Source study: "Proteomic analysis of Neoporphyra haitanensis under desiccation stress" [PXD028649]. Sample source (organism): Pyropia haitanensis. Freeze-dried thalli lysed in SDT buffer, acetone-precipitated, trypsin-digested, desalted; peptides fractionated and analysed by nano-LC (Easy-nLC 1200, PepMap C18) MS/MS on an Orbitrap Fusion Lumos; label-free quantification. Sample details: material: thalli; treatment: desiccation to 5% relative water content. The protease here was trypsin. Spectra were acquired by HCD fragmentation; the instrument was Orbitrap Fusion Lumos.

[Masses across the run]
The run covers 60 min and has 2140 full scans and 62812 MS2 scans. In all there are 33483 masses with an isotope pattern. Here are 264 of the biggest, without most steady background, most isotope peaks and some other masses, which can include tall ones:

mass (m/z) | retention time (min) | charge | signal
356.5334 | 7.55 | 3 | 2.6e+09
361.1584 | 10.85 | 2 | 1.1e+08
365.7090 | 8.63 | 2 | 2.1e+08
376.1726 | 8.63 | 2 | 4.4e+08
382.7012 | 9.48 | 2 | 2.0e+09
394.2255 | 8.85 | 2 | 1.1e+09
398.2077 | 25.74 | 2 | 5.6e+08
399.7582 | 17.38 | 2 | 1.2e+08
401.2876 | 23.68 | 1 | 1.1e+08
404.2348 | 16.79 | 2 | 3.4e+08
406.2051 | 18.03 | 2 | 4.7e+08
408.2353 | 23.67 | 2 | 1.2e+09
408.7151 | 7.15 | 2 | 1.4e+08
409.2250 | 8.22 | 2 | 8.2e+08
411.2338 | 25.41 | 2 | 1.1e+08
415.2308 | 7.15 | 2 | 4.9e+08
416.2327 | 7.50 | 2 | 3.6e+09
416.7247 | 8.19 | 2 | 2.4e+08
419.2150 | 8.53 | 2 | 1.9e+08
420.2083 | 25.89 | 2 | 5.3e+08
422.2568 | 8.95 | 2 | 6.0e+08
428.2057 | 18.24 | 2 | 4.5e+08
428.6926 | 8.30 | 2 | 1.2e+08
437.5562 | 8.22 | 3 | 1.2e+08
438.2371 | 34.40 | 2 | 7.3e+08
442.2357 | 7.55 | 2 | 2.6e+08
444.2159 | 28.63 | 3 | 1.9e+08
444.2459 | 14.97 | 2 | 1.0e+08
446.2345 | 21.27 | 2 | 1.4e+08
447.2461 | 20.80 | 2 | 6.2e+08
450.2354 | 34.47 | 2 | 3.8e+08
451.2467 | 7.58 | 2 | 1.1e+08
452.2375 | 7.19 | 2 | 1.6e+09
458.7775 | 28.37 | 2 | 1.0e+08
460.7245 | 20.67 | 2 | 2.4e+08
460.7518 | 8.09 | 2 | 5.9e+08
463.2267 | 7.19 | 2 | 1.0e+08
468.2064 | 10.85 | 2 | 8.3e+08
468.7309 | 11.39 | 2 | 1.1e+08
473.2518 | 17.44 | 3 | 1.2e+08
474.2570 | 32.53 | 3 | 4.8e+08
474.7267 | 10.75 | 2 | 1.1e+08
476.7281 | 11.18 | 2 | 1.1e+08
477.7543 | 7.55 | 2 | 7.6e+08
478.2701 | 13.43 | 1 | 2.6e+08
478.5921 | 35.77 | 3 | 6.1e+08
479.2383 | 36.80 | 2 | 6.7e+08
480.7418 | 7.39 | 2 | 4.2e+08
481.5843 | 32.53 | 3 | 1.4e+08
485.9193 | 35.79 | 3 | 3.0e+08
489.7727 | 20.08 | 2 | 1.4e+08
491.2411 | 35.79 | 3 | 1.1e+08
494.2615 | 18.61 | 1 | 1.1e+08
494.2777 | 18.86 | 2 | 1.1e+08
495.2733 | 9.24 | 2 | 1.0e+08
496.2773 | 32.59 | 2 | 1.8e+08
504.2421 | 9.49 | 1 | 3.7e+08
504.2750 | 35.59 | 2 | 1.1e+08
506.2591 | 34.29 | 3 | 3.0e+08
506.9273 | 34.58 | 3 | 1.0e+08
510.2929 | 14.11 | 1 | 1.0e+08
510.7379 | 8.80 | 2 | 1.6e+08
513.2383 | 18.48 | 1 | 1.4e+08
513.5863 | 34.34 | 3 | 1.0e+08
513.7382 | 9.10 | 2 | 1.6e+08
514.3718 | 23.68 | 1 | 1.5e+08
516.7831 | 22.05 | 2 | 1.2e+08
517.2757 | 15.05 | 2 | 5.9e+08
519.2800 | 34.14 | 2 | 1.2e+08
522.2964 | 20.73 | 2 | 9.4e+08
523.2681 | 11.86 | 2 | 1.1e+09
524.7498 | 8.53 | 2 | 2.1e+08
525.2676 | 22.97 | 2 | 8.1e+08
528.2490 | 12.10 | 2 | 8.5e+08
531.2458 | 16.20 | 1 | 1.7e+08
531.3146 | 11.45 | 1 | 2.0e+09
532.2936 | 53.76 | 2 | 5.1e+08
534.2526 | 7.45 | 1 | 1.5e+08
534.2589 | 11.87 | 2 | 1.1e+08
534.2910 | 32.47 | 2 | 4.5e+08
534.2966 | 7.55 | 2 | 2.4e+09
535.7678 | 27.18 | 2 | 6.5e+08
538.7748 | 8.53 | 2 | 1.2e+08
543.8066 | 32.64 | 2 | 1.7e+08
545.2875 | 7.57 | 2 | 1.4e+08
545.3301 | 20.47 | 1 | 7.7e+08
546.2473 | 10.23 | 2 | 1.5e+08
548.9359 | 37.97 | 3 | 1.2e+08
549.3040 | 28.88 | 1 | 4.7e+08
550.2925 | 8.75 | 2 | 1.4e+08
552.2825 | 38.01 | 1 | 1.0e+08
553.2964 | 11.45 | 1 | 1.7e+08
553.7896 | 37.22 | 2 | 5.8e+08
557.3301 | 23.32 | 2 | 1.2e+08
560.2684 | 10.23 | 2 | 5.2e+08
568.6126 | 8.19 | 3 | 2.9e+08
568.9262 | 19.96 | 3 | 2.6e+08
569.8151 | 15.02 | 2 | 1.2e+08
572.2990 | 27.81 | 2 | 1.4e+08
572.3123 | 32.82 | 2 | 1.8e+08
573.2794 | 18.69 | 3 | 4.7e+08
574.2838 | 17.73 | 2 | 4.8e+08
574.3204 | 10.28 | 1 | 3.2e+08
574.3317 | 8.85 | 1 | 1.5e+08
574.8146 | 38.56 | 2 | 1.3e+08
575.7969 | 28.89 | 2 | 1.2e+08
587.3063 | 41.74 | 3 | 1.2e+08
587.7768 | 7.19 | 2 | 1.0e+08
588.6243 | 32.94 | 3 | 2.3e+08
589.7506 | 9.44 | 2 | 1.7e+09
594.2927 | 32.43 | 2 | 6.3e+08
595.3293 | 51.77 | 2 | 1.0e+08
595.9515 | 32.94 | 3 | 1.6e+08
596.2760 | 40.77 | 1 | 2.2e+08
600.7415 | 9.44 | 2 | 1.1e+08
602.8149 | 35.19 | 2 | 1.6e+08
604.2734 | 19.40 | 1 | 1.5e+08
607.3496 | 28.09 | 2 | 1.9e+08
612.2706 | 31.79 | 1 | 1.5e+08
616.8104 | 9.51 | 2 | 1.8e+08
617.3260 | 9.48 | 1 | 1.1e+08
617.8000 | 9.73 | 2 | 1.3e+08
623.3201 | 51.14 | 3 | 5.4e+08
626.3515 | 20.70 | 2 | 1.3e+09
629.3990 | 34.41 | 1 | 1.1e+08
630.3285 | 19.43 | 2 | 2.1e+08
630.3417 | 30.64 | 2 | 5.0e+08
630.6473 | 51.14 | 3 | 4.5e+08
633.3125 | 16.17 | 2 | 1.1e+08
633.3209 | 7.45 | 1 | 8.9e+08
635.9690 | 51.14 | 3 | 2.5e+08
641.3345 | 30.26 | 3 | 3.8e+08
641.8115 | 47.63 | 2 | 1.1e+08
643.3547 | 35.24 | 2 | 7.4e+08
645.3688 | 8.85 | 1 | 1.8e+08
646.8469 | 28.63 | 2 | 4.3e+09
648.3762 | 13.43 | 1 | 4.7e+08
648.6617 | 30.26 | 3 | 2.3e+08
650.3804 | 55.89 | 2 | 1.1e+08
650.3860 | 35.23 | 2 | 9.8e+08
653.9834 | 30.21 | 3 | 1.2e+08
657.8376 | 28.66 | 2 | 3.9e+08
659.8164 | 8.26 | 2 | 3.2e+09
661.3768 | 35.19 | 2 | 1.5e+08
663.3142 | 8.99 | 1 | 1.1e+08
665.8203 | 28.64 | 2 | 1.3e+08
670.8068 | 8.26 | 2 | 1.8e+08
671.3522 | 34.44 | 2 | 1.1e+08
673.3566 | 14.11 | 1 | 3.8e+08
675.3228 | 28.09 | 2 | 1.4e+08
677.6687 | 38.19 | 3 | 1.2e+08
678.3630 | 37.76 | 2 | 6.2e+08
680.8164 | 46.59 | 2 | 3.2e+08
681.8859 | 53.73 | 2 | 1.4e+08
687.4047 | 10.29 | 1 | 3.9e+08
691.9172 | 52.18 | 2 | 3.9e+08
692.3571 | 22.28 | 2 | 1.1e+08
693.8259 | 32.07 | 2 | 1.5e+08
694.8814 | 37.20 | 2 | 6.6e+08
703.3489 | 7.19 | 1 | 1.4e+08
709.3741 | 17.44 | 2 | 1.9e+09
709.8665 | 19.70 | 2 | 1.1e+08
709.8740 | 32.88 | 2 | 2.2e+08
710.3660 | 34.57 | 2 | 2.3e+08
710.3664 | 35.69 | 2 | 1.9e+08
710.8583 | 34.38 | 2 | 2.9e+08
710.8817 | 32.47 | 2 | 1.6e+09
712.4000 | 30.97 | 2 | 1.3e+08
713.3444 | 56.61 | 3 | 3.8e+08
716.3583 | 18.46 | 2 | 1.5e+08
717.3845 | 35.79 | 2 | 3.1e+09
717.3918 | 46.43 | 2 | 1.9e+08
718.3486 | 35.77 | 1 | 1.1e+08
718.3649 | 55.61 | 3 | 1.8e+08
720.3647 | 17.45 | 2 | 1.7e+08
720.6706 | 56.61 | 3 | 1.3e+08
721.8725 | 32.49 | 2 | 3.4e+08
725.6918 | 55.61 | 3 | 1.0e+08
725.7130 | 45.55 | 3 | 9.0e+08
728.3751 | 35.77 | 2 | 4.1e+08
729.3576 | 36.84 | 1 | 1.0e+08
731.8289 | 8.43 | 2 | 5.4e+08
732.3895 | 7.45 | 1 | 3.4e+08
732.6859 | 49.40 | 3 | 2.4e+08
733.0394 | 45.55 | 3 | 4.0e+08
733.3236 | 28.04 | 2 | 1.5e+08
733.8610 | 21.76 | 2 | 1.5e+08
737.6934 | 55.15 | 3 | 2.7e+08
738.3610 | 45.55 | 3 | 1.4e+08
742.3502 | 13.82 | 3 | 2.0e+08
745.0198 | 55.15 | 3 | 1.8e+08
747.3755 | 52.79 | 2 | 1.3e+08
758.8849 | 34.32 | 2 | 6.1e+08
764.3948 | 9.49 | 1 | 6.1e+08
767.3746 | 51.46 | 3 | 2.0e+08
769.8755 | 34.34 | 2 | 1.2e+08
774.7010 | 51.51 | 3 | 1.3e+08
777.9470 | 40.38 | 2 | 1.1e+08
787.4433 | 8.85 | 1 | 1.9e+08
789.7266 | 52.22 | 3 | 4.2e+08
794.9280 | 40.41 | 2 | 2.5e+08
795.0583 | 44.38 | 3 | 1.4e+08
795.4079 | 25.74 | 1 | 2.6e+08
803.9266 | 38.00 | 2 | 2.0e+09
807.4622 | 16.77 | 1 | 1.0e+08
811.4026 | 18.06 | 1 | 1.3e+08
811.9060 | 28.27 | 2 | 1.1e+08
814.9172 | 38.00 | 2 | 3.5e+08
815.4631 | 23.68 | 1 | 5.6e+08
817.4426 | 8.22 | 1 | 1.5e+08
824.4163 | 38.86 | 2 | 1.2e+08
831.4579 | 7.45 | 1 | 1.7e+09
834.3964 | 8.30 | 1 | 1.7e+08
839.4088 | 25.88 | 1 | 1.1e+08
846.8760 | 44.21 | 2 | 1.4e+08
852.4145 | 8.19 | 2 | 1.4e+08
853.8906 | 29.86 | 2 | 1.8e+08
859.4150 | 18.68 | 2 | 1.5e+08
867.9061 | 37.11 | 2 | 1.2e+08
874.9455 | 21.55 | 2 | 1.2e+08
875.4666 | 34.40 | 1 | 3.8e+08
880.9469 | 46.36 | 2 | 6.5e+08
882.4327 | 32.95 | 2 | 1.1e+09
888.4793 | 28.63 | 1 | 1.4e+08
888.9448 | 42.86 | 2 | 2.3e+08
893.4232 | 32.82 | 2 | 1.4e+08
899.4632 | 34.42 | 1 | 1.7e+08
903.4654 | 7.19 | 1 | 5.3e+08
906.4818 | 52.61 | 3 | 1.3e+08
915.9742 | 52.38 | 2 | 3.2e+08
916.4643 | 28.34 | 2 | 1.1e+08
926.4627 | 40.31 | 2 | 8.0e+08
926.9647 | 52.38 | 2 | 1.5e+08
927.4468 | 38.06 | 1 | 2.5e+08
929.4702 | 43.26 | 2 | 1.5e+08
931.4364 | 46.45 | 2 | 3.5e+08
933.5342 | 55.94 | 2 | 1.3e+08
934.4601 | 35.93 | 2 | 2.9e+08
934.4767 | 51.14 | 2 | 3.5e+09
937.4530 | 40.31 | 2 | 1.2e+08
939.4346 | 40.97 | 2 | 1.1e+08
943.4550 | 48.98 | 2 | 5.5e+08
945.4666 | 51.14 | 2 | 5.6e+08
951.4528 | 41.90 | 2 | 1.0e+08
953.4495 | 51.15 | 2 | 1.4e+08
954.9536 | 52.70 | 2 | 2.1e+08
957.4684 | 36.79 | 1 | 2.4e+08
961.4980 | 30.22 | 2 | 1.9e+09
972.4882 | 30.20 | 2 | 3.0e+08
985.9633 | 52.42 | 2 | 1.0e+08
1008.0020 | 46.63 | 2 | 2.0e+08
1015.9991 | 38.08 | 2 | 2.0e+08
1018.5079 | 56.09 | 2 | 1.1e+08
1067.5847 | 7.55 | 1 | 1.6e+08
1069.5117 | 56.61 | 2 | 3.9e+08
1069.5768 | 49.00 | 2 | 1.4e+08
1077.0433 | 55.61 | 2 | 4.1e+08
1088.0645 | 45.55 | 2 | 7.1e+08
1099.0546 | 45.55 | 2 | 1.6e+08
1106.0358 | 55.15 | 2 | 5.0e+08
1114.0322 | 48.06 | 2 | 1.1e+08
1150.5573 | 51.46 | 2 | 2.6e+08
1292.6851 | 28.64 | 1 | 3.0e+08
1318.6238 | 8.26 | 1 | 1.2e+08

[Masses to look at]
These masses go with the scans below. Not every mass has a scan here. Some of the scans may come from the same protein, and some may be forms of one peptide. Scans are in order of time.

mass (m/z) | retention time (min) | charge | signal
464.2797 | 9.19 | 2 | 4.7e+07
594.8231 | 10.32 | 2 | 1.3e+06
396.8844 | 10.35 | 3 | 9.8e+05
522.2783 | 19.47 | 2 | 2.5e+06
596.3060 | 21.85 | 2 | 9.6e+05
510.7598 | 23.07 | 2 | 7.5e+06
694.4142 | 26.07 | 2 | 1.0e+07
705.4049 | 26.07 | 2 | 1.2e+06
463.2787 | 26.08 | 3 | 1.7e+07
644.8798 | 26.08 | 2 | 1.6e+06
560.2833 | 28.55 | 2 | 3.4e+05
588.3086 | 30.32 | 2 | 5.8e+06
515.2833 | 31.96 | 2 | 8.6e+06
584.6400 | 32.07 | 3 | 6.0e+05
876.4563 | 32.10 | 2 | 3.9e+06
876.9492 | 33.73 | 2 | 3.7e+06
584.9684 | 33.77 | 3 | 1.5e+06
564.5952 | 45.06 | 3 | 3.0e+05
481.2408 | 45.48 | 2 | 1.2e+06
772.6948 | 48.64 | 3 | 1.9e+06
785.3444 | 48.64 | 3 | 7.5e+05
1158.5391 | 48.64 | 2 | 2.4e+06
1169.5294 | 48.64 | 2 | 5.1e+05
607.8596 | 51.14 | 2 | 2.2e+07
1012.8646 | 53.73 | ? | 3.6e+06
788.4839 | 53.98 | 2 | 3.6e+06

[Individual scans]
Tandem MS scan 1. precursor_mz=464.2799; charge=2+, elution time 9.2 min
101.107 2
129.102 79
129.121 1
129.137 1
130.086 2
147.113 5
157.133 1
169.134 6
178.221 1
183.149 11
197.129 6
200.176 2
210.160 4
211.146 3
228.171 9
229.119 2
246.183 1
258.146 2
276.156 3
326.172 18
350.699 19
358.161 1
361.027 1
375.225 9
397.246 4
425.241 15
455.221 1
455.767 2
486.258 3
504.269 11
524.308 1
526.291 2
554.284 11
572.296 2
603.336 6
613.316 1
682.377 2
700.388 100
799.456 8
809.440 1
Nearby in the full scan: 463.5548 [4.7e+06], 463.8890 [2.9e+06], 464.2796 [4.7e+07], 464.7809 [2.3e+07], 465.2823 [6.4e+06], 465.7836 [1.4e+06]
Putative peptide: KVPVEVEK, high, 99%
Protein: Uncharacterized protein (I4F81_002568, A0ACC3BQH6, Pyropia yezoensis)
Interpreted peaks: 700.388: y6 | 129.102: y1-H2O | 350.699: y6++ | 326.172: internal PVE | 425.241: internal VPVE | 504.269: y4 | 554.284: internal PVEVE | 228.171: b2 | 375.225: y3 | 799.456: y7 | 197.129: internal VP | 603.336: y5 | 169.134: internal VP-CO | 147.113: y1 | 210.160: b2-H2O | 276.156: y2 | 486.258: y4-H2O | 211.146: b2-NH3 | 258.146: y2-H2O | 130.086: y1-NH3 | 682.377: y6-H2O | 200.176: a2 | 229.119: internal VE | 455.767: precursor-NH3++ | 101.107: a1 | 358.161: internal EVE

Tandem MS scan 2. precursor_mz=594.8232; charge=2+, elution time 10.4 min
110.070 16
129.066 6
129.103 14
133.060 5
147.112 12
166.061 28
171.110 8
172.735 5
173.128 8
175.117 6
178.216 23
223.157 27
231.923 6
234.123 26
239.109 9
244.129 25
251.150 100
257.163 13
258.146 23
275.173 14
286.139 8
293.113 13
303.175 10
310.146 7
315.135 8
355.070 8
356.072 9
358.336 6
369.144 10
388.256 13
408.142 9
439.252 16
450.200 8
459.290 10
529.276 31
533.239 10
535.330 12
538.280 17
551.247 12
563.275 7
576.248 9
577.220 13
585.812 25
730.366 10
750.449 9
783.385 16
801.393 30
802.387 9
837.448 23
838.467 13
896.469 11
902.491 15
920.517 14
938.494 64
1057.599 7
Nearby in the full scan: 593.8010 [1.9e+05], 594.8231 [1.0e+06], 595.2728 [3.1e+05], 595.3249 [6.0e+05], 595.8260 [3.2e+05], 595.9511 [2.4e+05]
Putative peptide: LHTSYQAIQK, high, 99%
Protein: Uncharacterized protein (I4F81_010214, A0ACC3CCK7, Pyropia yezoensis)
Interpreted peaks: 251.150: b2 | 938.494: y8 | 529.276: y9-H2O++ | 801.393: b7 | 223.157: a2 | 585.812: precursor-H2O++ | 837.448: y7 | 258.146: y2-NH3 | 538.280: y9++ | 110.070: Imm-H | 783.385: b7-H2O | 129.103: y1-H2O | 275.173: y2 | 388.256: y3 | 257.163: y2-H2O | 147.112: y1 | 896.469: b8-H2O | 730.366: b6 | 459.290: y4 | 450.200: internal SYQA

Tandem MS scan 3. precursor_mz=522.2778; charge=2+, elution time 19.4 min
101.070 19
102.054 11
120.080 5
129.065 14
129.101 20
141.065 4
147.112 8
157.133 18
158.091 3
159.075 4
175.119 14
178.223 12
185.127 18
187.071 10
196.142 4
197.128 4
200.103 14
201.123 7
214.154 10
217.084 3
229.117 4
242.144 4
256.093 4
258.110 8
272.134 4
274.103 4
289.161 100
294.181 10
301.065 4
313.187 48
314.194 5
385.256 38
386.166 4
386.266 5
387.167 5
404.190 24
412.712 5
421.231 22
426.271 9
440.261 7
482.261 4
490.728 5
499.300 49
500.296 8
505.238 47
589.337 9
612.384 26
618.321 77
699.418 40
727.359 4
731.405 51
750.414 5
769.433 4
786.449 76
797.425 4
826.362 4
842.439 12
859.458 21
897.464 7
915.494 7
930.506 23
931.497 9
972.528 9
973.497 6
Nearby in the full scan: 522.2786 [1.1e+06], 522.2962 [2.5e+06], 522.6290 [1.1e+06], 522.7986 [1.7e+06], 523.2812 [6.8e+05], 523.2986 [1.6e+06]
Putative peptide: AGESSINPLR, high, 99%
Protein: Uncharacterized protein (I4F81_005039, A0ACC3BWQ7, Pyropia yezoensis)
Interpreted peaks: 786.449: y7 | 499.300: y4 | 699.418: y6 | 385.256: y3 | 612.384: y5 | 101.070: a2 | 175.119: y1 | 129.065: b2 | 102.054: Imm-E | 972.528: y9 | 258.110: b3 | 915.494: y8 | 256.093: internal GES-H2O | 274.103: internal GES | 769.433: y7-NH3 | 158.091: y1-NH3

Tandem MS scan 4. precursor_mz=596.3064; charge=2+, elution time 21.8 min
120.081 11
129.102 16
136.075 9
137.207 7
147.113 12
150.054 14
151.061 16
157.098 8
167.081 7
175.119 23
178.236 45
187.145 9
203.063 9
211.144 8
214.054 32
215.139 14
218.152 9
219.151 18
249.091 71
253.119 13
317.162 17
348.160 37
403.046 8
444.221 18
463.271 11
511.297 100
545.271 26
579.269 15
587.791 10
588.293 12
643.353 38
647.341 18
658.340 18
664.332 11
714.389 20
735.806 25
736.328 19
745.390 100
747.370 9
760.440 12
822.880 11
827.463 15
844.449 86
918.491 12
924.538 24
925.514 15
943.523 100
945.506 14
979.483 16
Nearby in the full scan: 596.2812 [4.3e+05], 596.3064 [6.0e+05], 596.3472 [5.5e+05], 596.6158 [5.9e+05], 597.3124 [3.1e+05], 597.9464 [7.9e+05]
Putative peptide: TM[+15.9949]VVSLTGPDR, high, 99%
Protein: Uncharacterized protein (I4F81_000603, A0ACC3BJ39, Pyropia yezoensis)
Interpreted peaks: 943.523: y9 | 745.390: y7 | 844.449: y8 | 249.091: b2 | 348.160: b3 | 545.271: y5 | 175.119: y1 | 647.341: b6 | 444.221: y4 | 925.514: y9-H2O | 215.139: internal LT | 588.293: precursor-NH3++ isotope | 587.791: precursor-NH3++ | 187.145: internal LT-CO

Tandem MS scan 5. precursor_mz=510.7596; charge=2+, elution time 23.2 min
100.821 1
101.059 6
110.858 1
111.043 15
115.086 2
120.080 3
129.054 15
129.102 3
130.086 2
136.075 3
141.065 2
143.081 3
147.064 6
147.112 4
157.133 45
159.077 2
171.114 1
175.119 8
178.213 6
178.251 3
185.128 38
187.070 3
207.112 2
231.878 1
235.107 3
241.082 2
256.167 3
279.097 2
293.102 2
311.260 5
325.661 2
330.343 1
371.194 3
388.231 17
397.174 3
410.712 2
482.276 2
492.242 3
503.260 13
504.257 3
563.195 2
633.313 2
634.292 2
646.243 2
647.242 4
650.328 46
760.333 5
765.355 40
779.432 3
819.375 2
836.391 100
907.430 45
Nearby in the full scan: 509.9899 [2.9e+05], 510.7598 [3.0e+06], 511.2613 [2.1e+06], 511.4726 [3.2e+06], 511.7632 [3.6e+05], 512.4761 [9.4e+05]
Putative peptide: LAADFDNVR, high, 99%
Protein: Uncharacterized protein (I4F81_010214, A0ACC3CCK7, Pyropia yezoensis)
Interpreted peaks: 836.391: y7 | 650.328: y5 | 157.133: a2 | 907.430: y8 | 765.355: y6 | 185.128: b2 | 388.231: y3 | 503.260: y4 | 175.119: y1 | 120.080: Imm-F | 371.194: b4 | 187.070: internal AD | 256.167: b3 | 143.081: internal AA | 115.086: internal AA-CO | 159.077: internal AD-CO

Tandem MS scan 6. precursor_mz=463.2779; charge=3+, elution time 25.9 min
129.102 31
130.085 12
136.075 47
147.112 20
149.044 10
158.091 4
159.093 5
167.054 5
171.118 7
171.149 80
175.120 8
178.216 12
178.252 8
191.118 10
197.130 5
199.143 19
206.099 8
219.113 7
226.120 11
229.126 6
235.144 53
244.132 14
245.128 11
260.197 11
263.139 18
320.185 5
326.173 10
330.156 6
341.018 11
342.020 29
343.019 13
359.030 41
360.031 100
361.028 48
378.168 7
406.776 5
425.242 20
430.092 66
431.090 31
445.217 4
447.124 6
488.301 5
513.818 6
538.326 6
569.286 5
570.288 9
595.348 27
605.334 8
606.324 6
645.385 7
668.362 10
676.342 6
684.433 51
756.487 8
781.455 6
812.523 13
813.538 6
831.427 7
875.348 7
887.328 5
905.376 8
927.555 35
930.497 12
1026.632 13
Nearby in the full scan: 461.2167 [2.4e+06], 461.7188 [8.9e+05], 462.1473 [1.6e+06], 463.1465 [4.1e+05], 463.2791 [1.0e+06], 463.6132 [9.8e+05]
Putative peptide: VVYVDKPVEVIK, high, 99%
Protein: Uncharacterized protein (I4F81_002568, A0ACC3BQH6, Pyropia yezoensis)
Interpreted peaks: 171.149: a2 | 684.433: y6 | 136.075: Imm-Y | 927.555: y8 | 129.102: y1-H2O | 595.348: y10++ | 147.112: y1 | 425.242: internal PVEV | 199.143: b2 | 812.523: y7 | 1026.632: y9 | 130.085: y1-NH3 | 260.197: y2 | 326.173: internal PVE | 378.168: internal YVD | 513.818: y9++ | 538.326: internal PVEVI | 488.301: y4

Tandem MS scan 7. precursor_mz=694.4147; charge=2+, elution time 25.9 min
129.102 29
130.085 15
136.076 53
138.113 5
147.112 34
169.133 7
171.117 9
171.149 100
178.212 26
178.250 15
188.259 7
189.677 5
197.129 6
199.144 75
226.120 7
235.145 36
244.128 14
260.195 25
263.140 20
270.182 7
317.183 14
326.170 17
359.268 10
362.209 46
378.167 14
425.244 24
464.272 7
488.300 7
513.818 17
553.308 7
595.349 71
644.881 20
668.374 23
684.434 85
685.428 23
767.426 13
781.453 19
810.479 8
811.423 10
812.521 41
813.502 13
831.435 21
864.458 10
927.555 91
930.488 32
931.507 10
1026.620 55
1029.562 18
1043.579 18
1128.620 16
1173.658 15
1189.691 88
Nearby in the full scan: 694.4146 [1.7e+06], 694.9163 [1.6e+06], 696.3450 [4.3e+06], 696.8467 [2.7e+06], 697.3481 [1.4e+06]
The same neutral mass as scan 6, in a different charge state and at about the same time. Shared peaks include that scan's y2, y4, y6, y7, y8, y9, y9++ and y10++.
Putative peptide: VVYVDKPVEVIK, high, 99%
Protein: Uncharacterized protein (I4F81_002568, A0ACC3BQH6, Pyropia yezoensis)
Interpreted peaks: 171.149: a2 | 927.555: y8 | 1189.691: y10 | 684.434: y6 | 199.144: b2 | 595.349: y10++ | 1026.620: y9 | 136.076: Imm-Y | 362.209: b3 | 812.521: y7 | 235.145: internal VY-CO | 147.112: y1 | 129.102: y1-H2O | 260.195: y2 | 644.881: y11++ | 263.140: internal VY | 1029.562: b9 | 513.818: y9++ | 326.170: internal PVE | 1128.620: b10 | 130.085: y1-NH3 | 378.167: internal YVD | 244.128: internal DK | 359.268: y3 | 488.300: y4 | 464.272: y8++ | 169.133: internal PV-CO | 197.129: internal PV

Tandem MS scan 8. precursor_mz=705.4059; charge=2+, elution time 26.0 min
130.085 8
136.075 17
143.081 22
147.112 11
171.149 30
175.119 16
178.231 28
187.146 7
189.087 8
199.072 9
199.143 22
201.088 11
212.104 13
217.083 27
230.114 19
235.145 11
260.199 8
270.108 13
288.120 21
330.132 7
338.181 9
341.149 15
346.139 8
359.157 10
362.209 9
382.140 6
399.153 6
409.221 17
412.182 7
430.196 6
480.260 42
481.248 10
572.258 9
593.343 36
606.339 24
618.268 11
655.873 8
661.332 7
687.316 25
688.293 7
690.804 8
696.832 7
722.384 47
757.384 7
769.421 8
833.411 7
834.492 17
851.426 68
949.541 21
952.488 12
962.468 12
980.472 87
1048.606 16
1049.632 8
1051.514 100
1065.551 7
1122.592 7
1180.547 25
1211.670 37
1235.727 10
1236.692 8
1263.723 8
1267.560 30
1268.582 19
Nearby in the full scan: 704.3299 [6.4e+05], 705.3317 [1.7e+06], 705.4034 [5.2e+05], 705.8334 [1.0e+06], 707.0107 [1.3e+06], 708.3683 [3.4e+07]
Against scan 7, this peptide measures about 21.98 Da heavier. The peaks in common include that scan's b2, b3, y1 and y2. Moved by the same mass, divided by the ion's charge: scan 7's y8 to 949.541, y9 to 1048.606, y10 to 1211.670, y10++ to 606.339, y11++ to 655.873.
Putative peptide: VVYVDKPVEVIK with a sodium ion in place of a proton (+21.982 Da) (unlocalised), fairly high, 90%
Protein: Uncharacterized protein (I4F81_002568, A0ACC3BQH6, Pyropia yezoensis)
Interpreted peaks: 1211.670: y10 | 171.149: a2 | 606.339: y10++ | 199.143: b2 | 949.541: y8 | 136.075: Imm-Y | 1048.606: y9 | 147.112: y1 | 362.209: b3 | 655.873: y11++ | 130.085: y1-NH3 | 260.199: y2

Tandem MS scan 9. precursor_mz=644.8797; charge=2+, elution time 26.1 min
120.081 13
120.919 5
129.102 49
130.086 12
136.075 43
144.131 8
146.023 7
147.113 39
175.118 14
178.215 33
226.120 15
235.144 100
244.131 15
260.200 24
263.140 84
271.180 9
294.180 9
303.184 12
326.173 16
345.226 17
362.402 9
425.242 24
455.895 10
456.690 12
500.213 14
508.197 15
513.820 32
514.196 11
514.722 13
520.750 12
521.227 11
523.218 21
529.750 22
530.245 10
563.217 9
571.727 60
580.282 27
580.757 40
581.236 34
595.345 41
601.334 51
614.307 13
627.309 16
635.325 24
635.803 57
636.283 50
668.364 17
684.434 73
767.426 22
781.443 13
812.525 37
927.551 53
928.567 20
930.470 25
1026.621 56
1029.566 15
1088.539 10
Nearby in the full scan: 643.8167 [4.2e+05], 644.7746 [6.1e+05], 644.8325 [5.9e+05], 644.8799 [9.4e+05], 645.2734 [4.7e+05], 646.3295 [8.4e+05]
Against scan 6, this peptide measures about 99.07 Da lighter. The two peak together, so the shorter may have broken off the longer in the ion source. The peaks in common include that scan's y1, y2, y6, y7, y8, y9, y9++ and y10++.
Putative peptide: VYVDKPVEVIK, high, 99%
Protein: Uncharacterized protein (I4F81_002568, A0ACC3BQH6, Pyropia yezoensis)
Interpreted peaks: 235.144: a2 | 263.140: b2 | 684.434: y6 | 1026.621: y9 | 927.551: y8 | 129.102: y1-H2O | 136.075: Imm-Y | 595.345: y10++ | 147.113: y1 | 812.525: y7 | 513.820: y9++ | 260.200: y2 | 425.242: internal PVEV | 326.173: internal PVE | 1029.566: b9 | 244.131: internal DK | 130.086: y1-NH3

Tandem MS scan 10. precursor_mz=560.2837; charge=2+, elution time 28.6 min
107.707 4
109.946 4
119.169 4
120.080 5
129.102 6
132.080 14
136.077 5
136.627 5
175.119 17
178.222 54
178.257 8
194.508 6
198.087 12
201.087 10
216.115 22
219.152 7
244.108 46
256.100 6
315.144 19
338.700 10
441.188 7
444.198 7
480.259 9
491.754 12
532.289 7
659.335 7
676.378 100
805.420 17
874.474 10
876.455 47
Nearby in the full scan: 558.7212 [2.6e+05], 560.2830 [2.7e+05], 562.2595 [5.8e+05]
Putative peptide: GWAEPVYAAR, fairly high, 95%
Protein: Uncharacterized protein (I4F81_003985, A0ACC3BUP0, Pyropia yezoensis)
Interpreted peaks: 676.378: y6 | 876.455: y8 | 244.108: b2 | 216.115: a2 | 315.144: b3 | 175.119: y1 | 805.420: y7 | 201.087: internal AE | 480.259: y4 | 136.077: Imm-Y

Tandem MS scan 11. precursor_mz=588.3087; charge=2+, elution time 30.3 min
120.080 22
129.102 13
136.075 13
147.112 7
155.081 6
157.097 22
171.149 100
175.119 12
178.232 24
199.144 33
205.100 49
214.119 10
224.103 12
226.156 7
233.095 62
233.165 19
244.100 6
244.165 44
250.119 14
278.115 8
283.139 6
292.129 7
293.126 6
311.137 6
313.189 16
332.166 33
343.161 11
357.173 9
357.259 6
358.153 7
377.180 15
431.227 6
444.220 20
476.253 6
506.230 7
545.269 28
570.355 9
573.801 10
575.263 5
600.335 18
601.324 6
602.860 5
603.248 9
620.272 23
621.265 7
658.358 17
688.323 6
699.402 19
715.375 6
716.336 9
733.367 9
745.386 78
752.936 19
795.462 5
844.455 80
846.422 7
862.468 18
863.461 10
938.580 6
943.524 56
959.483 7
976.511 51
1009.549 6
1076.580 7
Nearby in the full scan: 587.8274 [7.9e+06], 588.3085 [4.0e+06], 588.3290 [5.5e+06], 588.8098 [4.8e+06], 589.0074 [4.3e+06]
Compared with scan 4, this peptide measures about 16.00 Da lighter. Recurring here: that scan's y1, y4, y5, y7, y8 and y9. Moved by the same mass: that scan's b2 to 233.095, b3 to 332.166.
Putative peptide: TMVVSLTGPDR, high, 99%
Protein: Uncharacterized protein (I4F81_000603, A0ACC3BJ39, Pyropia yezoensis)
Interpreted peaks: 844.455: y8 | 745.386: y7 | 233.095: b2 | 943.524: y9 | 205.100: a2 | 332.166: b3 | 545.269: y5 | 444.220: y4 | 658.358: y6 | 175.119: y1 | 431.227: b4

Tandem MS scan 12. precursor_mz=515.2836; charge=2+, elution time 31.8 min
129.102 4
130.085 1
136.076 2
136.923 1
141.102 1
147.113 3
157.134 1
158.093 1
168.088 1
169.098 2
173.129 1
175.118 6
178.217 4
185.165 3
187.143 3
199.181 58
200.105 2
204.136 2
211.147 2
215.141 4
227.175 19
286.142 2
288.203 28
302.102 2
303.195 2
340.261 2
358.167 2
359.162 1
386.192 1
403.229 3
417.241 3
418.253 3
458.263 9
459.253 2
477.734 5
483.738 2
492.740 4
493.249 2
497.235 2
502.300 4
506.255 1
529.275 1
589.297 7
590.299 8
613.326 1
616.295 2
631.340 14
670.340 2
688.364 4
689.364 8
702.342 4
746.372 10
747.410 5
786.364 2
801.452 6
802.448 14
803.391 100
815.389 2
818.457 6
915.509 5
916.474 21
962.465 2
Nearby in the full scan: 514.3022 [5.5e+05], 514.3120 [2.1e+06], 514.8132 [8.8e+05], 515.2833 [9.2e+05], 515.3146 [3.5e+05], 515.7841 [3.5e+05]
Putative peptide: LLGDEVDLR, high, 99%
Protein: Uncharacterized protein (I4F81_003668, A0ACC3BTQ0, Pyropia yezoensis)
Interpreted peaks: 803.391: y7 | 199.181: a2 | 288.203: y2 | 916.474: y8 | 227.175: b2 | 631.340: y5 | 746.372: y6 | 175.118: y1 | 502.300: y4 | 403.229: y3 | 786.364: y7-NH3 | 286.142: internal LGD | 613.326: y5-H2O | 158.093: y1-NH3
Apparently also in the isolation window: LILVGDGGVGK [z=2] - 147.113: y1 | 204.136: y2 | 340.261: b3 | 589.297: y7 | 688.364: y8 | 801.452: y9

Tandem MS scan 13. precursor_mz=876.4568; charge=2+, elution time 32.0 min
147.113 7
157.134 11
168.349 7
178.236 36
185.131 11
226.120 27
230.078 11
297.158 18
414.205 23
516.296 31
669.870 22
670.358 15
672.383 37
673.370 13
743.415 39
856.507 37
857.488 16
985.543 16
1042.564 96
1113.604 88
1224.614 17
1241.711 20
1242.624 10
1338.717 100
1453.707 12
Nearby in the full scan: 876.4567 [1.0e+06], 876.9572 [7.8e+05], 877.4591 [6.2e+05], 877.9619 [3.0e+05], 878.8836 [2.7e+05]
Putative peptide: LANDPQAGELAGVGLNGR, high, 99%
Protein: Uncharacterized protein (I4F81_003668, A0ACC3BTQ0, Pyropia yezoensis)
Interpreted peaks: 1338.717: y14 | 1042.564: y11 | 1113.604: y12 | 743.415: y8 | 672.383: y7 | 856.507: y9 | 516.296: y5 | 226.120: internal PQ | 414.205: b4 | 669.870: y14++ | 297.158: internal PQA | 1224.614: y13-NH3 | 985.543: y10 | 230.078: internal ND | 185.131: b2 | 157.134: a2

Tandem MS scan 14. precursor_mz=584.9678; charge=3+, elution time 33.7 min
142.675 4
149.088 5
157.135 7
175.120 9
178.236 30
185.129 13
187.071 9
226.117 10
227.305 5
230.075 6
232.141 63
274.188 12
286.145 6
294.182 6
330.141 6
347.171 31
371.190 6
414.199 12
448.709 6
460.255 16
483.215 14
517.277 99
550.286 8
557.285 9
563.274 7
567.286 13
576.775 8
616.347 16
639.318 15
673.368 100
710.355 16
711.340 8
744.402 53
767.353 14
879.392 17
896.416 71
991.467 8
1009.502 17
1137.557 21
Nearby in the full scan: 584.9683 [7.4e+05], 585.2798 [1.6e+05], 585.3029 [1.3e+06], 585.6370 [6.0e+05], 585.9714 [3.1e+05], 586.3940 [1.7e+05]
Against scan 13, the neutral mass is about 0.98 Da heavier. The peaks in common include that scan's b2 and b4. Moved by the same mass: that scan's y5 to 517.277, y7 to 673.368, y8 to 744.402.
Putative peptide: LANDPQAGELAGVGLN[+0.9840]GR, high, 99%
Protein: Uncharacterized protein (I4F81_003668, A0ACC3BTQ0, Pyropia yezoensis)
Interpreted peaks: 673.368: y7 | 517.277: y5 | 896.416: b9 | 232.141: y2 | 744.402: y8 | 347.171: y3 | 1137.557: b12 | 879.392: b9-NH3 | 1009.502: b10 | 616.347: y6 | 710.355: b7 | 460.255: y4 | 639.318: b6 | 185.129: b2 | 414.199: b4 | 175.120: y1 | 187.071: internal GE | 157.135: a2 | 330.141: y3-NH3

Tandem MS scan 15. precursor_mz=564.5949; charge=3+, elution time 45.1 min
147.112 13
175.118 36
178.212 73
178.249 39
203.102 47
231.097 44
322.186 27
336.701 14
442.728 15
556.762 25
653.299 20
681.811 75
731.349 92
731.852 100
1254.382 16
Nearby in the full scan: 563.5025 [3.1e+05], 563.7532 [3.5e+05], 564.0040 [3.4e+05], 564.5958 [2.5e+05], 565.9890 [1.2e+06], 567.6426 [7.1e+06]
Putative peptide: TEVGPAPFAGYEEFR, carrying a sodium ion in place of a proton (+21.982 Da) at an undetermined site, low, 40%
Protein: Uncharacterized protein (I4F81_000603, A0ACC3BJ39, Pyropia yezoensis), if the peptide is right
Interpreted peaks: 731.852: y13++ isotope | 731.349: y13++ | 681.811: y12++ | 203.102: a2 | 231.097: b2 | 175.118: y1 | 322.186: y2 | 653.299: y11++

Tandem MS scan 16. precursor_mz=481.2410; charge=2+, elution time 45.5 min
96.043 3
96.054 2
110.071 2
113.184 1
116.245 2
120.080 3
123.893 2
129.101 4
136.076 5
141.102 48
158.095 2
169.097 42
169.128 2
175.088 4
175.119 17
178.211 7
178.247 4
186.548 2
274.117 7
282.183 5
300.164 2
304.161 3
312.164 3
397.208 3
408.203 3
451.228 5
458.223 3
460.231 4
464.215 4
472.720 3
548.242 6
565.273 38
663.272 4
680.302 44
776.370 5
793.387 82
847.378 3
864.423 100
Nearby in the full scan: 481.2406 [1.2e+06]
Putative peptide: PALDNFER, high, 99%
Protein: Uncharacterized protein (I4F81_010214, A0ACC3CCK7, Pyropia yezoensis)
Interpreted peaks: 864.423: y7 | 793.387: y6 | 141.102: a2 | 680.302: y5 | 169.097: b2 | 565.273: y4 | 175.119: y1 | 548.242: y4-NH3 | 451.228: y3 | 282.183: b3 | 663.272: y5-NH3 | 120.080: Imm-F | 397.208: b4 | 304.161: y2 | 472.720: precursor-NH3++ | 158.095: y1-NH3

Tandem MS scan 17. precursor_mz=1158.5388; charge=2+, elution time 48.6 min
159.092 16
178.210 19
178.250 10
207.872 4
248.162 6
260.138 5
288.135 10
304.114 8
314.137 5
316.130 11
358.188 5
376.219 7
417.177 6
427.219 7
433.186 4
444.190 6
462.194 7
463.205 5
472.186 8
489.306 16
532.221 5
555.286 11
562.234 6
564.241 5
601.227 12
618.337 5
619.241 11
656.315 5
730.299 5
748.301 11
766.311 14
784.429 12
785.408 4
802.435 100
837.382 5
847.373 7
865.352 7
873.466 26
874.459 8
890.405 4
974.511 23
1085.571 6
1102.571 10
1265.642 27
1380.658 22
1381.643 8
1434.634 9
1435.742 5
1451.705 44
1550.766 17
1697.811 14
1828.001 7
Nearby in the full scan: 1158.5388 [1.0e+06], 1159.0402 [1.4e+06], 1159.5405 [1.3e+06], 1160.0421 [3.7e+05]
Putative peptide: SDTWEFVADYQTAPSELQTK, high, 99%
Protein: Uncharacterized protein (I4F81_003668, A0ACC3BTQ0, Pyropia yezoensis)
Interpreted peaks: 802.435: y7 | 1451.705: y13 | 1265.642: y11 | 873.466: y8 | 974.511: y9 | 1380.658: y12 | 1550.766: y14 | 159.092: Imm-W | 489.306: y4 | 766.311: b6 | 1697.811: y15 | 784.429: y7-H2O | 601.227: b5-H2O | 619.241: b5 | 316.130: internal WE | 748.301: b6-H2O | 1102.571: y10 | 288.135: internal TW | 472.186: b4-H2O | 304.114: b3 | 376.219: y3 | 427.219: internal PSEL | 847.373: b7-H2O | 248.162: y2 | 417.177: internal TWE | 314.137: internal PSE | 260.138: internal TW-CO | 618.337: y5 | 785.408: y7-NH3

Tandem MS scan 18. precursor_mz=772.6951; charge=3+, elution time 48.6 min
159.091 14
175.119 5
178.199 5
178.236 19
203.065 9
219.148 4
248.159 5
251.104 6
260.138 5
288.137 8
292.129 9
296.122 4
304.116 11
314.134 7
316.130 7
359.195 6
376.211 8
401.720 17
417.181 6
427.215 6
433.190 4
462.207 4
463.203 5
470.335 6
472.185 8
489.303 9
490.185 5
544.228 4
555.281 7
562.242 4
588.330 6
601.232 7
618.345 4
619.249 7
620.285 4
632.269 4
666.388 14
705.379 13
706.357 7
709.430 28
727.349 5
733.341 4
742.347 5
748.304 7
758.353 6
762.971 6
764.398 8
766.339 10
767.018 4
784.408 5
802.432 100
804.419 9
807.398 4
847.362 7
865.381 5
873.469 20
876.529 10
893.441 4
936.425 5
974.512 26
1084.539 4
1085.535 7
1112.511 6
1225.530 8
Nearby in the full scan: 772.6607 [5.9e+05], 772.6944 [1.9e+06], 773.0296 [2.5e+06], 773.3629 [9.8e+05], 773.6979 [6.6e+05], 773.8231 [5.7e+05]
The same neutral mass as scan 17, at another charge and at about the same time. Shared peaks include scan 17's b3, y2, y4, y5, y7, y8 and y9.
Putative peptide: SDTWEFVADYQTAPSELQTK, high, 99%
Protein: Uncharacterized protein (I4F81_003668, A0ACC3BTQ0, Pyropia yezoensis)
Interpreted peaks: 802.432: y7 | 974.512: y9 | 873.469: y8 | 401.720: y7++ | 159.091: Imm-W | 705.379: y6 | 304.116: b3 | 292.129: internal YQ | 489.303: y4 | 203.065: b2 | 288.137: internal TW | 472.185: b4-H2O | 748.304: b6-H2O | 1085.535: y10-NH3 | 316.130: internal WE | 555.281: internal PSELQ | 601.232: b5-H2O | 314.134: internal PSE | 847.362: b7-H2O | 359.195: y3-NH3 | 865.381: b7 | 490.185: b4 | 260.138: internal TW-CO | 936.425: b8 | 248.159: y2 | 784.408: y7-H2O | 296.122: internal PSE-H2O | 767.018: precursor-NH3+++ | 618.345: y5

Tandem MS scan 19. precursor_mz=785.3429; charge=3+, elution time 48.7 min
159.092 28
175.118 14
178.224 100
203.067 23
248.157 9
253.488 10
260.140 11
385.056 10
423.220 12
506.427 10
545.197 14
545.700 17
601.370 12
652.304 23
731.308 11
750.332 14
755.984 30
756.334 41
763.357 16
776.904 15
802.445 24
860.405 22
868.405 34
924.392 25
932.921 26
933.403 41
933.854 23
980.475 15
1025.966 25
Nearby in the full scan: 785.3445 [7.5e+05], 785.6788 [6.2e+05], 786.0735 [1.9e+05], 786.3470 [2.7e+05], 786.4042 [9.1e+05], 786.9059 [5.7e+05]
Putative peptide: SDTWEFVADYQTAPSELQTK + a calcium ion in place of two protons (+37.947 Da) (site open), low, 40%
Protein: Uncharacterized protein (I4F81_003668, A0ACC3BTQ0, Pyropia yezoensis), if the peptide is right
Interpreted peaks: 756.334: y19+++ | 868.405: y15++ | 159.092: Imm-W | 932.921: y16++ | 1025.966: y17++ | 802.445: y7 | 203.067: b2 | 248.157: y2

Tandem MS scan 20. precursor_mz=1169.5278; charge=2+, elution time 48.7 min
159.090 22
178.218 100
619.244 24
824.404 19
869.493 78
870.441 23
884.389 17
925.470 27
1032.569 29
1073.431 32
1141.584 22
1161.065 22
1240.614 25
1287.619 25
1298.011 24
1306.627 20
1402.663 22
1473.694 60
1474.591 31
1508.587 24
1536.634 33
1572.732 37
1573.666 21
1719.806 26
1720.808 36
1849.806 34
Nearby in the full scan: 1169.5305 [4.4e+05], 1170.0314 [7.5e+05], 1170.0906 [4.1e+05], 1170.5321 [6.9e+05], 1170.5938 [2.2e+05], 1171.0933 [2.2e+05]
Putative peptide: SDTWEFVADYQTAPSELQTK, carrying a sodium ion in place of a proton (+21.982 Da) at an undetermined site, low, 40%
Protein: Uncharacterized protein (I4F81_003668, A0ACC3BTQ0, Pyropia yezoensis), if the peptide is right
Interpreted peaks: 1473.694: y13 | 1572.732: y14 | 1720.808: y15 isotope | 1719.806: y15 | 1287.619: y11 | 619.244: b5 | 1402.663: y12 | 159.090: Imm-W | 824.404: y7

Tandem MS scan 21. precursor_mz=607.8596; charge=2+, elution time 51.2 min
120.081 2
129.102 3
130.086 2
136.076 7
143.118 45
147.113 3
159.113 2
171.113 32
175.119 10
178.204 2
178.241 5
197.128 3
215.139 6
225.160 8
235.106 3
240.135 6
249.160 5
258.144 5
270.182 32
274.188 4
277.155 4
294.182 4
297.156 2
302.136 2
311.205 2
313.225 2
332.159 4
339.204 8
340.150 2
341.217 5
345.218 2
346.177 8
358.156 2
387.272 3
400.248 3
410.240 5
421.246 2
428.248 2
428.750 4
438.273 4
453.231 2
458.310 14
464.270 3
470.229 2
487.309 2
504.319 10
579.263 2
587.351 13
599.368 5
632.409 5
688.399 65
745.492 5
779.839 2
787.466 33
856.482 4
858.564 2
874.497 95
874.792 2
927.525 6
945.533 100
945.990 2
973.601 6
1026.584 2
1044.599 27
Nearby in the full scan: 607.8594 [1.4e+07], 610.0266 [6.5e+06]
Putative peptide: GIVASVTEALVR, high, 99%
Protein: Uncharacterized protein (I4F81_000603, A0ACC3BJ39, Pyropia yezoensis)
Interpreted peaks: 945.533: y9 | 874.497: y8 | 688.399: y6 | 143.118: a2 | 787.466: y7 | 171.113: b2 | 270.182: b3 | 1044.599: y10 | 458.310: y4 | 587.351: y5 | 175.119: y1 | 927.525: y9-H2O | 240.135: internal VAS-H2O | 341.217: b4 | 258.144: internal VAS | 410.240: b5-H2O | 428.750: y8-H2O++ | 274.188: y2 | 856.482: y8-H2O | 387.272: y3 | 464.270: y9-H2O++ | 428.248: b5 | 1026.584: y10-H2O | 313.225: a4 | 302.136: internal TEA
Apparently also in the isolation window: ELDLLKPIFK [z=2] - 147.113: y1 | 294.182: y2 | 504.319: y4 | 632.409: y5 | 745.492: y6 | 973.601: y8

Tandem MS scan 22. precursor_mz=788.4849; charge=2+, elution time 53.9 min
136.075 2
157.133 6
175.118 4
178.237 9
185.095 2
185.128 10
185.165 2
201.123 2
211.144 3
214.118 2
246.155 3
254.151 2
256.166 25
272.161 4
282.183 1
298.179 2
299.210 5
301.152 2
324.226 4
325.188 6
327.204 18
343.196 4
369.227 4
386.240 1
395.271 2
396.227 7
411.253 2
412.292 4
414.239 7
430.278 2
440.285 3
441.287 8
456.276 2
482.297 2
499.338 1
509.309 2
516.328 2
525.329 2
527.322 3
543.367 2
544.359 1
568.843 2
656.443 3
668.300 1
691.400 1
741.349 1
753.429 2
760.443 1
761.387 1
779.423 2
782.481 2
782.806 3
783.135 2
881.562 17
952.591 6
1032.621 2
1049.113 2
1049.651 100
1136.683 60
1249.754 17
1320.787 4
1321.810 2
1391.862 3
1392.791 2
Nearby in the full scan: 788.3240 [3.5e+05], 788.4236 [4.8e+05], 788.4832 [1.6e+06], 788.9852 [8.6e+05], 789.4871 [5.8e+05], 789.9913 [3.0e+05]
Putative peptide: VTAALAPAVAAGVPVLR, high, 99%
Protein: Uncharacterized protein (I4F81_002770, A0ACC3BRX4, Pyropia yezoensis)
Interpreted peaks: 1049.651: y11 | 256.166: internal AAL | 327.204: internal AALA | 881.562: y9 | 185.128: internal AL | 441.287: y9++ | 157.133: internal AL-CO | 325.188: b4-H2O | 952.591: y10 | 343.196: b4 | 272.161: b3 | 175.118: y1 | 527.322: b6 | 509.309: b6-H2O | 201.123: b2 | 254.151: b3-H2O | 1032.621: y11-NH3 | 456.276: b5 | 525.329: y11++ | 782.481: y8 | 282.183: internal LAP

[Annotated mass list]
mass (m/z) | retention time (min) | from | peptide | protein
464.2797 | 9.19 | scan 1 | KVPVEVEK | Uncharacterized protein (A0ACC3BQH6)
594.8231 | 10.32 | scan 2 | LHTSYQAIQK | Uncharacterized protein (A0ACC3CCK7)
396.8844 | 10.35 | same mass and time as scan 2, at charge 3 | LHTSYQAIQK | Uncharacterized protein (A0ACC3CCK7)
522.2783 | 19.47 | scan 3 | AGESSINPLR | Uncharacterized protein (A0ACC3BWQ7)
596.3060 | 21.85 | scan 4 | TM[+15.9949]VVSLTGPDR | Uncharacterized protein (A0ACC3BJ39)
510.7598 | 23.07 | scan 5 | LAADFDNVR | Uncharacterized protein (A0ACC3CCK7)
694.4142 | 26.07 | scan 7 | VVYVDKPVEVIK | Uncharacterized protein (A0ACC3BQH6)
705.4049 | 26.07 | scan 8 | VVYVDKPVEVIK + a sodium ion in place of a proton (+21.982 Da) (site open) | Uncharacterized protein (A0ACC3BQH6)
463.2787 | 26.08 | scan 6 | VVYVDKPVEVIK | Uncharacterized protein (A0ACC3BQH6)
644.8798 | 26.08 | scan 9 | VYVDKPVEVIK | Uncharacterized protein (A0ACC3BQH6)
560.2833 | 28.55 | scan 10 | GWAEPVYAAR | Uncharacterized protein (A0ACC3BUP0)
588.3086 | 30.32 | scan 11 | TMVVSLTGPDR | Uncharacterized protein (A0ACC3BJ39)
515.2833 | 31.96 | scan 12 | LLGDEVDLR | Uncharacterized protein (A0ACC3BTQ0)
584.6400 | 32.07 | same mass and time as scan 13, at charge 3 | LANDPQAGELAGVGLNGR | Uncharacterized protein (A0ACC3BTQ0)
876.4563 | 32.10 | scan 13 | LANDPQAGELAGVGLNGR | Uncharacterized protein (A0ACC3BTQ0)
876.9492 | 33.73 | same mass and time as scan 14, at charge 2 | LANDPQAGELAGVGLN[+0.9840]GR | Uncharacterized protein (A0ACC3BTQ0)
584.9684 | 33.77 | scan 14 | LANDPQAGELAGVGLN[+0.9840]GR | Uncharacterized protein (A0ACC3BTQ0)
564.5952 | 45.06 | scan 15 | TEVGPAPFAGYEEFR and a sodium ion in place of a proton (+21.982 Da), position not fixed by the fragments (only a guess) | Uncharacterized protein (A0ACC3BJ39), if the peptide is right
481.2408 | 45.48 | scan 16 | PALDNFER | Uncharacterized protein (A0ACC3CCK7)
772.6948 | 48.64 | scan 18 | SDTWEFVADYQTAPSELQTK | Uncharacterized protein (A0ACC3BTQ0)
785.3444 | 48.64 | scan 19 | SDTWEFVADYQTAPSELQTK plus a calcium ion in place of two protons (+37.947 Da), site not determined (only a guess) | Uncharacterized protein (A0ACC3BTQ0), if the peptide is right
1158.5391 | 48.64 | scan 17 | SDTWEFVADYQTAPSELQTK | Uncharacterized protein (A0ACC3BTQ0)
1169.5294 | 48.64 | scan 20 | SDTWEFVADYQTAPSELQTK with a sodium ion in place of a proton (+21.982 Da) (unlocalised) (only a guess) | Uncharacterized protein (A0ACC3BTQ0), if the peptide is right
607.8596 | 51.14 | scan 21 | GIVASVTEALVR | Uncharacterized protein (A0ACC3BJ39)
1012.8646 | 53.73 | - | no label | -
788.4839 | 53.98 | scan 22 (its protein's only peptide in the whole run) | VTAALAPAVAAGVPVLR | Uncharacterized protein (A0ACC3BRX4) (rests on one peptide)

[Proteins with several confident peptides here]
- Scans 1, 6, 7, 8 and 9: 3 peptides of Uncharacterized protein (I4F81_002568, A0ACC3BQH6, Pyropia yezoensis). These scans cover residues 569-588 of its 735 residues.
- Scans 2, 5 and 16: 3 peptides of Uncharacterized protein (I4F81_010214, A0ACC3CCK7, Pyropia yezoensis). These scans cover residues 224-232, 256-263 and 278-287 of its 401 residues.
- Scans 4, 11 and 21: 2 peptides of Uncharacterized protein (I4F81_000603, A0ACC3BJ39, Pyropia yezoensis). These scans cover residues 52-62 and 158-169 of its 240 residues. Scan 15 may belong here too.
- Scans 12, 13, 14, 17 and 18: 3 peptides of Uncharacterized protein (I4F81_003668, A0ACC3BTQ0, Pyropia yezoensis). These scans cover residues 119-145 and 166-185 of its 261 residues. Scans 19 and 20 may belong here too.